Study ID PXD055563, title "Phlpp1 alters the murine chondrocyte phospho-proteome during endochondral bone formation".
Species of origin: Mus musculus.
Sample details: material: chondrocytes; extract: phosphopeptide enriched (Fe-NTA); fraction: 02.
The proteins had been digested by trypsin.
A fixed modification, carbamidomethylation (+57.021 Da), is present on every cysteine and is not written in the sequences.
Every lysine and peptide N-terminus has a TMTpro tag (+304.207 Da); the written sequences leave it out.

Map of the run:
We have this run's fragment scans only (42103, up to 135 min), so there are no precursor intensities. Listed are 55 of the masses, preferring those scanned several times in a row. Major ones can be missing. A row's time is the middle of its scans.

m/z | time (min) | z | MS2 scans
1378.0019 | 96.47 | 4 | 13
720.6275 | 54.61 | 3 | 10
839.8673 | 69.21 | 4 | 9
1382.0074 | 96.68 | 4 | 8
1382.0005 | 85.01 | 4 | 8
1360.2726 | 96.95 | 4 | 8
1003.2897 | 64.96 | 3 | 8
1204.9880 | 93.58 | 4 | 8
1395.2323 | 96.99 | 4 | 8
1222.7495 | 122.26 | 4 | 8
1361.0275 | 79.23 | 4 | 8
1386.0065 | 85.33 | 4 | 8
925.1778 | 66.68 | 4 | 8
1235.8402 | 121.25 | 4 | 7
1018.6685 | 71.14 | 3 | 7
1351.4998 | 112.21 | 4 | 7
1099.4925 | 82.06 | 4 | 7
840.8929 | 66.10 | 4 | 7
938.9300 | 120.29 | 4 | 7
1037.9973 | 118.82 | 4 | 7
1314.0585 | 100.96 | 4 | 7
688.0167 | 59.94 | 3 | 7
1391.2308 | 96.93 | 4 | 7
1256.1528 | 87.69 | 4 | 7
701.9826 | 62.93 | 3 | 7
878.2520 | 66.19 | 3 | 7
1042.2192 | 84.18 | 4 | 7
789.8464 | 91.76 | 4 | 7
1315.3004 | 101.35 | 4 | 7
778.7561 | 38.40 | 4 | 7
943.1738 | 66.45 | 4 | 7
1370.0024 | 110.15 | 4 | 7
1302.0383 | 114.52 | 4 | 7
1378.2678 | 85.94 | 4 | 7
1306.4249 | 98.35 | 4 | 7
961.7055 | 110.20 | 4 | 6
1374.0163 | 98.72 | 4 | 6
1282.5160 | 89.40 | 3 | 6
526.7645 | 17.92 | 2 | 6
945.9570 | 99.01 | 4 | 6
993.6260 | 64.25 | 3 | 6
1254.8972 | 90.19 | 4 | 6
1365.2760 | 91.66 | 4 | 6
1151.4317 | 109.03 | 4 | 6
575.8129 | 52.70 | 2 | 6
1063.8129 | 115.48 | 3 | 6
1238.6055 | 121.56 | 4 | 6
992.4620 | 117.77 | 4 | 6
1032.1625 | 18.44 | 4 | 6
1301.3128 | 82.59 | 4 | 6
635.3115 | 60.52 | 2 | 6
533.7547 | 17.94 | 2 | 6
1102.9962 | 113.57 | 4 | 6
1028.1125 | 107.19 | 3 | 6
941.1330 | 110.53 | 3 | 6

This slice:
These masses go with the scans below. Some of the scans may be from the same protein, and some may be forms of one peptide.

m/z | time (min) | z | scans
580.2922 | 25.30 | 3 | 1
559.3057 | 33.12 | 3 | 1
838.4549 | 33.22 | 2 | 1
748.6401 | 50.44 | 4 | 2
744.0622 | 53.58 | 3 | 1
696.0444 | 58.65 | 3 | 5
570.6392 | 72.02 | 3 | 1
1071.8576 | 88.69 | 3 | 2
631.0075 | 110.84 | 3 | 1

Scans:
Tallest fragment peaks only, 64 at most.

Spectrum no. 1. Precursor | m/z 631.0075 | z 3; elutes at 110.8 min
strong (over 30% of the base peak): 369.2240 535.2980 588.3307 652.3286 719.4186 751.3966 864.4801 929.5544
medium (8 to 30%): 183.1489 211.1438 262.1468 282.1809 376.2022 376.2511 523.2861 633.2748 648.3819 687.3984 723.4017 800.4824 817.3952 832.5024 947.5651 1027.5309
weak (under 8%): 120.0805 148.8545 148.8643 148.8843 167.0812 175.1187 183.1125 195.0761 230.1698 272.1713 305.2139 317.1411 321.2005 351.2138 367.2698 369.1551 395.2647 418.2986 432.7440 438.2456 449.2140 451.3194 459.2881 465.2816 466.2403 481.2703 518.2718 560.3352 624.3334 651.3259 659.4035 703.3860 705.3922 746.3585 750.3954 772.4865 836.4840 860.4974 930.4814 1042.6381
Peptide call: AM[+15.9949]EVLPLALPS[+79.9663]PPR
Probability correct: 0.99
Annotated peaks: {"652.3286": "b3", "929.5544": "y9-H3PO4", "535.2980": "y5-H3PO4", "751.3966": "b4", "864.4801": "b5", "369.2240": "y3", "719.4186": "y7-H3PO4", "588.3307": "b3-CH4SO", "282.1809": "PLA internal", "723.4017": "a4", "183.1489": "LP-CO internal", "523.2861": "b2", "1027.5309": "y9", "211.1438": "LP internal", "376.2511": "b1", "687.3984": "b4-CH4SO", "832.5024": "y8-H3PO4", "800.4824": "b5-CH4SO", "633.2748": "y5", "648.3819": "y6-H3PO4", "817.3952": "y7", "1042.6381": "y10-H3PO4", "395.2647": "LPLA internal", "624.3334": "a3", "175.1187": "y1", "305.2139": "cleaved tag", "317.1411": "y5^2", "438.2456": "y4-H3PO4", "836.4840": "a5", "746.3585": "y6", "459.2881": "b2-CH4SO", "930.4814": "y8", "351.2138": "y3-H2O", "272.1713": "y2", "465.2816": "y9-H3PO4^2"}

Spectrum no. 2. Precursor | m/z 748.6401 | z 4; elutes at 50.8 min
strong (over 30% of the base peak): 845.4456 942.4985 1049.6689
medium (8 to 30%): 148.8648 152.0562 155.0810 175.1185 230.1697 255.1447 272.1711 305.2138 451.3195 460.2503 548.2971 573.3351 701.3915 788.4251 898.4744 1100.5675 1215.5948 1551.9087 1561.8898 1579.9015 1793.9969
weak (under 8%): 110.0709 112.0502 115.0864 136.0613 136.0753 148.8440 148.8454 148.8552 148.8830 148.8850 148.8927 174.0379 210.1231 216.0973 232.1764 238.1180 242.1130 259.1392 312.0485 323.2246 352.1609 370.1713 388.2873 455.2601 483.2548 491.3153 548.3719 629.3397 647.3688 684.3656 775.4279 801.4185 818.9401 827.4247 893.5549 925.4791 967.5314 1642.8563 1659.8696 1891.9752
Peptide call: RS[+79.9663]KSPASTSSVN[+0.9840]GTPGSQLSTPR
Probability correct: 0.90
Annotated peaks: {"942.4985": "y9", "1049.6689": "b4-H3PO4", "845.4456": "y8", "460.2503": "y4", "573.3351": "y5", "1793.9969": "b12-H3PO4", "1100.5675": "y11", "788.4251": "y7", "175.1185": "y1", "255.1447": "y2-NH3", "1579.9015": "b10-H3PO4", "701.3915": "y6", "272.1711": "y2", "1215.5948": "y12", "155.0810": "PG internal", "305.2138": "cleaved tag", "370.1713": "PGSQ internal", "242.1130": "PGS internal", "684.3656": "y6-NH3", "1891.9752": "b12", "1659.8696": "b10-H2O", "216.0973": "SQ internal", "925.4791": "y9-NH3", "483.2548": "PGSQL internal"}

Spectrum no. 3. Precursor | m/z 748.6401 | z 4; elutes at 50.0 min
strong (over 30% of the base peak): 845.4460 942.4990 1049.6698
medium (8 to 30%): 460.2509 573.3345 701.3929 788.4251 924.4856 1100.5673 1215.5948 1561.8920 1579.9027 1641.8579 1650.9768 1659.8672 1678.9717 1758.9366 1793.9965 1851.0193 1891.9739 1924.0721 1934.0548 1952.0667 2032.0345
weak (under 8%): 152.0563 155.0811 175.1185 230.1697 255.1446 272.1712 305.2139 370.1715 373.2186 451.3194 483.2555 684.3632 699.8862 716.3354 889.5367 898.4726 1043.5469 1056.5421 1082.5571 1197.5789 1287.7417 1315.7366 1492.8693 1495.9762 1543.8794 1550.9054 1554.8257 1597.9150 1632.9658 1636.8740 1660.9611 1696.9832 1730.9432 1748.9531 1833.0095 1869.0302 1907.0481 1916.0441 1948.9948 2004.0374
The same precursor as scan 2. A modification may sit on another residue here, which would move the fragments between the two sites. The peaks in common include that scan's y4, y5, y6, y7, y8, y9, y11 and y12.
Peptide call: RSKS[+79.9663]PASTSSVN[+0.9840]GTPGSQLSTPR
Probability correct: 0.90
Annotated peaks: {"942.4990": "y9", "1049.6698": "b4-H3PO4", "845.4460": "y8", "1579.9027": "b10-H3PO4", "1793.9965": "b12-H3PO4", "460.2509": "y4", "1215.5948": "y12", "573.3345": "y5", "1100.5673": "y11", "788.4251": "y7", "1851.0193": "b13-H3PO4", "1891.9739": "b12", "701.3929": "y6", "2032.0345": "b14-H2O", "1678.9717": "b11-H3PO4", "1758.9366": "b11-H2O", "1952.0667": "b14-H3PO4", "1659.8672": "b10-H2O", "924.4856": "y9-H2O", "1948.9948": "b13", "272.1712": "y2", "1315.7366": "b6", "1197.5789": "y12-H2O", "1043.5469": "y10", "255.1446": "y2-NH3", "1492.8693": "b9-H3PO4", "370.1715": "PGSQ internal", "155.0811": "PG internal", "175.1185": "y1", "483.2555": "PGSQL internal", "305.2139": "cleaved tag", "684.3632": "y6-NH3", "1287.7417": "a6", "1082.5571": "y11-H2O", "373.2186": "y3"}

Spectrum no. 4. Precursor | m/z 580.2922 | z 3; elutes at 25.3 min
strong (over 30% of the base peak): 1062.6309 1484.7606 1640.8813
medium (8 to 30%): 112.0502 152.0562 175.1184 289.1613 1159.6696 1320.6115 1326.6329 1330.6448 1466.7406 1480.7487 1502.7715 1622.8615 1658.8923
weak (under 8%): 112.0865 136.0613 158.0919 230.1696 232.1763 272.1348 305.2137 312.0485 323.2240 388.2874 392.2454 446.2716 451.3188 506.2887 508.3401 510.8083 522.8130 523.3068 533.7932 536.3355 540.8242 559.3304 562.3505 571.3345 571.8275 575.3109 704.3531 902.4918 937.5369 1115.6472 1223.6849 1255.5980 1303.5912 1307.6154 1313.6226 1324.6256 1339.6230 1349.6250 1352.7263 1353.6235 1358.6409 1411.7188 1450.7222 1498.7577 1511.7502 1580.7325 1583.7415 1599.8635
Peptide call: SNS[+79.9663]ESKENR
Probability correct: 0.90
Annotated peaks: {"289.1613": "y2", "175.1184": "y1", "937.5369": "y5", "305.2137": "cleaved tag", "1352.7263": "b7-H3PO4", "575.3109": "b3-H3PO4", "704.3531": "b4-H3PO4", "533.7932": "y6^2", "1223.6849": "b6-H3PO4", "506.2887": "b2", "272.1348": "y2-NH3", "392.2454": "b1", "112.0865": "imm R-NH3", "158.0919": "y1-NH3"}

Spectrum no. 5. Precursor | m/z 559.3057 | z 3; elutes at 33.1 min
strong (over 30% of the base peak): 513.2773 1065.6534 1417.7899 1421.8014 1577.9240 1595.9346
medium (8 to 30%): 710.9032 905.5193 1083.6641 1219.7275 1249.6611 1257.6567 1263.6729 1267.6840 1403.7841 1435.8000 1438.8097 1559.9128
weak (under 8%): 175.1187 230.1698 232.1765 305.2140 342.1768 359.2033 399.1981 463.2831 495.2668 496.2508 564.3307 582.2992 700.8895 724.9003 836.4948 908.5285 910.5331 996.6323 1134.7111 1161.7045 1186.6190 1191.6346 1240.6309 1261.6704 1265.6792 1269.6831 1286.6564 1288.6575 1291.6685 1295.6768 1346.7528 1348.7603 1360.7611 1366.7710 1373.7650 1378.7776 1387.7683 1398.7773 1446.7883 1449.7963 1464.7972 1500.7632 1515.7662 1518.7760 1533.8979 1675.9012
Peptide call: GTTKS[+79.9663]PGPSR
Probability correct: 0.99
Annotated peaks: {"513.2773": "y5", "1065.6534": "b5-H3PO4", "1219.7275": "b7-H3PO4", "1675.9012": "parent", "175.1187": "y1", "996.6323": "b4", "359.2033": "y3", "496.2508": "y5-NH3", "342.1768": "y3-NH3", "495.2668": "y5-H2O", "305.2140": "cleaved tag", "582.2992": "y6-H3PO4", "463.2831": "b2", "399.1981": "y4-NH3", "564.3307": "b3"}

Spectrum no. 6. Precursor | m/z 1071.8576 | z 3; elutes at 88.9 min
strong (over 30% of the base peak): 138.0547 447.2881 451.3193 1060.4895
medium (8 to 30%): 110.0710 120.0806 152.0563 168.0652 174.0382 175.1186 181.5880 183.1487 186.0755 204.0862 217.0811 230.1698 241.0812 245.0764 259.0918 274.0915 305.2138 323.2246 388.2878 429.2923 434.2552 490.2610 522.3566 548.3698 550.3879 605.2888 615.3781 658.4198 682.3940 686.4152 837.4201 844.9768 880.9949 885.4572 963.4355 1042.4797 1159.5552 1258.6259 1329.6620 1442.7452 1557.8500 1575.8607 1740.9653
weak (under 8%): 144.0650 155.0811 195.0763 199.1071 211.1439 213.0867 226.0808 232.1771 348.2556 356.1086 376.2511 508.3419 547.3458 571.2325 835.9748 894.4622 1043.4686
Peptide call: S[+79.9663]KSISSS[+79.9663]NPDLAVVPGSVDDEVSR
Probability correct: 0.25
Other candidates: SKS[+79.9663]ISSS[+79.9663]NPDLAVVPGSVDDEVSR (prob. 0.20); S[+79.9663]KSISS[+79.9663]SNPDLAVVPGSVDDEVSR (prob. 0.20); SKS[+79.9663]ISS[+79.9663]SNPDLAVVPGSVDDEVSR (prob. 0.20)
The peaks do not settle the modification site.
Annotated peaks for the first candidate: {"1060.4895": "y10", "447.2881": "b3-H3PO4^2", "305.2138": "cleaved tag", "490.2610": "y4", "605.2888": "y5", "1258.6259": "y12", "1442.7452": "y14", "1329.6620": "y13", "175.1186": "y1", "1159.5552": "y11", "837.4201": "b10-H3PO4^2", "963.4355": "y9", "1042.4797": "y10-H2O", "547.3458": "b5-H3PO4^2", "1043.4686": "y10-NH3", "571.2325": "PGSVDD internal"}

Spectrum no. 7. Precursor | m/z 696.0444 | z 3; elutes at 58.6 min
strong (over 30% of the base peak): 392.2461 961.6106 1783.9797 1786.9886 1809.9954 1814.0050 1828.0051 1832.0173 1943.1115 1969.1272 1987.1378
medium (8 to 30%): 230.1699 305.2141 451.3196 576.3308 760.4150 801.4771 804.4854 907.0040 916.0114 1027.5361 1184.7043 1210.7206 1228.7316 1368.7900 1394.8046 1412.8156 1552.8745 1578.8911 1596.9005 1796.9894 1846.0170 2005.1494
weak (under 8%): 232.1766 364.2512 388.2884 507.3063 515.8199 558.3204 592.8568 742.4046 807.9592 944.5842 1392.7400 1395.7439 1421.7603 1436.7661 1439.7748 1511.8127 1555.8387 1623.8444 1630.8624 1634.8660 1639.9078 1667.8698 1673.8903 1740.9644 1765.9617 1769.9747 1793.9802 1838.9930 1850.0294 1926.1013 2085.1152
Peptide call: SPSPSPTS[+79.9663]PGSLRK
Probability correct: 0.90
Annotated peaks: {"961.6106": "y6", "392.2461": "b1", "576.3308": "b3", "760.4150": "b5", "1596.9005": "y13-H3PO4", "1027.5361": "b8-H3PO4", "305.2141": "cleaved tag", "1228.7316": "y9-H3PO4", "1412.8156": "y11-H3PO4", "451.3196": "y1", "364.2512": "a1", "944.5842": "y6-NH3", "742.4046": "b5-H2O", "558.3204": "b3-H2O", "515.8199": "y7-H3PO4^2"}

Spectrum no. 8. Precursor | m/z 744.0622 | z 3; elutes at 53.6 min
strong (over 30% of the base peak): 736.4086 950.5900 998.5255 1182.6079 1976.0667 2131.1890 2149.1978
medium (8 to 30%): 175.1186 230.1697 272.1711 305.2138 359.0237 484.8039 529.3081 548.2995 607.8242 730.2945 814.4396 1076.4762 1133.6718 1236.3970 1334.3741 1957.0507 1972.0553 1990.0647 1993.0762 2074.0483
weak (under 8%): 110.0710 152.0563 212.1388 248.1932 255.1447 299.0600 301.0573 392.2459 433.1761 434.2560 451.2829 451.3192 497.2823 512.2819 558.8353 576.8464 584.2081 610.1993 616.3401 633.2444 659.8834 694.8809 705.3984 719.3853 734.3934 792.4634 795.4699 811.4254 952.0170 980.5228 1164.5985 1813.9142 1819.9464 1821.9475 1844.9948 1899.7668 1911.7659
Peptide call: SGKS[+79.9663]PSPSPTSPGSLR
Probability correct: 0.50
Other candidates: SGKSPS[+79.9663]PSPTSPGSLR (prob. 0.40); SGKSPSPS[+79.9663]PTSPGSLR (prob. 0.05)
The peaks do not settle the modification site.
Annotated peaks for the first candidate: {"1182.6079": "y12", "998.5255": "y10", "950.5900": "b4-H3PO4", "814.4396": "y8", "305.2138": "cleaved tag", "175.1186": "y1", "529.3081": "y5", "607.8242": "b6-H2O^2", "1164.5985": "y12-H2O", "616.3401": "y6", "392.2459": "b1", "659.8834": "b8-H3PO4^2", "512.2819": "y5-NH3", "980.5228": "y10-H2O", "1844.9948": "b14-H3PO4"}

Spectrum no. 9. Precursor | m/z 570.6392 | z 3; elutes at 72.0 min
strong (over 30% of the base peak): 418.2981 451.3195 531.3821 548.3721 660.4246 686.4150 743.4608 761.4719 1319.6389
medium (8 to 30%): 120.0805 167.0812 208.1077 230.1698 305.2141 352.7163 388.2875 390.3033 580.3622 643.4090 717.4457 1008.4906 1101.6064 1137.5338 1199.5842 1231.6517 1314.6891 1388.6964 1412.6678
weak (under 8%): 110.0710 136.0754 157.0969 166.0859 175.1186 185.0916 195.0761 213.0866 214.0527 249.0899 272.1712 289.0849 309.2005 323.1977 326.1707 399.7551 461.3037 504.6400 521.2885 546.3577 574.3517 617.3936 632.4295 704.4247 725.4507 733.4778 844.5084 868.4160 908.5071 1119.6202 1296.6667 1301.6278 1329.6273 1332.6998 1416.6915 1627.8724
Peptide call: IIETM[+15.9949]SS[+79.9663]PK
Probability correct: 0.98
Annotated peaks: {"548.3721": "y2", "660.4246": "b3", "418.2981": "b1", "451.3195": "y1", "531.3821": "b2", "743.4608": "b4-H2O", "761.4719": "b4", "305.2141": "cleaved tag", "390.3033": "a1", "352.7163": "y4-H3PO4^2", "617.3936": "y3-H3PO4", "704.4247": "y4-H3PO4", "309.2005": "y3-H3PO4^2", "632.4295": "a3", "844.5084": "b5-CH4SO", "733.4778": "a4", "908.5071": "b5", "249.0899": "TM[+15.9949] internal"}

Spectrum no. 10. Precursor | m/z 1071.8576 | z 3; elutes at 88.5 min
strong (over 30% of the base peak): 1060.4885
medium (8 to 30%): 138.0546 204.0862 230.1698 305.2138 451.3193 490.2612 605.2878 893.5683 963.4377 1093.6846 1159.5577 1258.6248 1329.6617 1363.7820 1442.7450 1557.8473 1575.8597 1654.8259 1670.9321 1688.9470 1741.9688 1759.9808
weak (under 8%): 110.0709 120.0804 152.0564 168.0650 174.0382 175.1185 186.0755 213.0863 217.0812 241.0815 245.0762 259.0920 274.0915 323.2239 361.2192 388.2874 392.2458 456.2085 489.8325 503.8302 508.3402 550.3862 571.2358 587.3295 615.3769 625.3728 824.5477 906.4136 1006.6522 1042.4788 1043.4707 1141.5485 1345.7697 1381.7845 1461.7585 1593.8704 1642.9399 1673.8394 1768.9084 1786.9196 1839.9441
Peptide call: SKS[+79.9663]ISS[+79.9663]SNPDLAVVPGSVDDEVSR
Probability correct: 0.40
Other candidates: SKS[+79.9663]ISSS[+79.9663]NPDLAVVPGSVDDEVSR (prob. 0.35); SKS[+79.9663]IS[+79.9663]SSNPDLAVVPGSVDDEVSR (prob. 0.20)
The peaks do not settle the modification site.
Annotated peaks for the first candidate: {"1060.4885": "y10", "605.2878": "y5", "1159.5577": "y11", "490.2612": "y4", "1258.6248": "y12", "1329.6617": "y13", "893.5683": "b3-H3PO4", "1442.7450": "y14", "305.2138": "cleaved tag", "1093.6846": "b5-H3PO4", "963.4377": "y9", "1654.8259": "y16", "175.1185": "y1", "1673.8394": "b10-H3PO4", "824.5477": "b2", "1786.9196": "b11-H3PO4", "503.8302": "b4-H3PO4^2", "1461.7585": "b8-H3PO4", "361.2192": "y3", "392.2458": "b1", "1043.4707": "y10-NH3", "906.4136": "y8", "571.2358": "PGSVDD internal", "245.0762": "DE internal", "587.3295": "b5-H2O^2", "1042.4788": "y10-H2O", "1141.5485": "y11-H2O", "1006.6522": "b4-H3PO4", "213.0863": "PD internal", "456.2085": "PGSVD internal", "217.0812": "DE-CO internal"}

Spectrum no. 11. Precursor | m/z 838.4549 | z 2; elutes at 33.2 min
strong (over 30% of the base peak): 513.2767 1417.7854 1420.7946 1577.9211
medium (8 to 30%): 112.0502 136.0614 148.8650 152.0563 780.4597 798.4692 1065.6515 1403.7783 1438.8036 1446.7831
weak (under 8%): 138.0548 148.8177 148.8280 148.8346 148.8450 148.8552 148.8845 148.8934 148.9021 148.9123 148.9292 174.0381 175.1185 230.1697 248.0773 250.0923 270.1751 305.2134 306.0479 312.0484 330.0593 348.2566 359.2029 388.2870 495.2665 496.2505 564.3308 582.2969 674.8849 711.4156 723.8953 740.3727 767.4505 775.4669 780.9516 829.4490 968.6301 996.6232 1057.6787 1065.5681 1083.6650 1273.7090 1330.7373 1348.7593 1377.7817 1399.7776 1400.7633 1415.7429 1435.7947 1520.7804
The same neutral mass as scan 5, in a different charge state and at about the same time. Recurring here: scan 5's b3, b4, y1, y3 and y5.
Peptide call: GTTKS[+79.9663]PGPSR
Probability correct: 0.99
Annotated peaks: {"513.2767": "y5", "1065.6515": "b5-H3PO4", "175.1185": "y1", "305.2134": "cleaved tag", "829.4490": "parent-H2O^2", "495.2665": "y5-H2O", "496.2505": "y5-NH3", "359.2029": "y3", "582.2969": "y6-H3PO4", "996.6232": "b4", "564.3308": "b3", "968.6301": "a4"}

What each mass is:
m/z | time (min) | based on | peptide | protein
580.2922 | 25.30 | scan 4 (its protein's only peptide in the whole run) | SNS[+79.9663]ESKENR | Larp1b (rests on one peptide)
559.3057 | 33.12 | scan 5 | GTTKS[+79.9663]PGPSR | Dclk1
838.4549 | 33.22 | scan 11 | GTTKS[+79.9663]PGPSR | Dclk1
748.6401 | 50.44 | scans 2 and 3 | RSKS[+79.9663]PASTSSVN[+0.9840]GTPGSQLSTPR | Dclk1
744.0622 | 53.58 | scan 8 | SGKS[+79.9663]PSPSPTSPGSLR (site uncertain) | Dclk1
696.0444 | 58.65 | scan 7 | SPSPSPTS[+79.9663]PGSLRK | Dclk1
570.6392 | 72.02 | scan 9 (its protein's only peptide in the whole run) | IIETM[+15.9949]SS[+79.9663]PK | Kif20b (rests on one peptide)
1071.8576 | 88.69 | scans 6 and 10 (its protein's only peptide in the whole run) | SKS[+79.9663]ISS[+79.9663]SNPDLAVVPGSVDDEVSR (site uncertain) | Dock6 (rests on one peptide)
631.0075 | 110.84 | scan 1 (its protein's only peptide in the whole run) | AM[+15.9949]EVLPLALPS[+79.9663]PPR | Atad2b (rests on one peptide)

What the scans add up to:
- Scans 2, 3, 5, 7, 8 and 11: 4 peptides of Serine/threonine-protein kinase DCLK1 (Dclk1, Q9JLM8). These scans cover residues 294-343 of its 756 residues.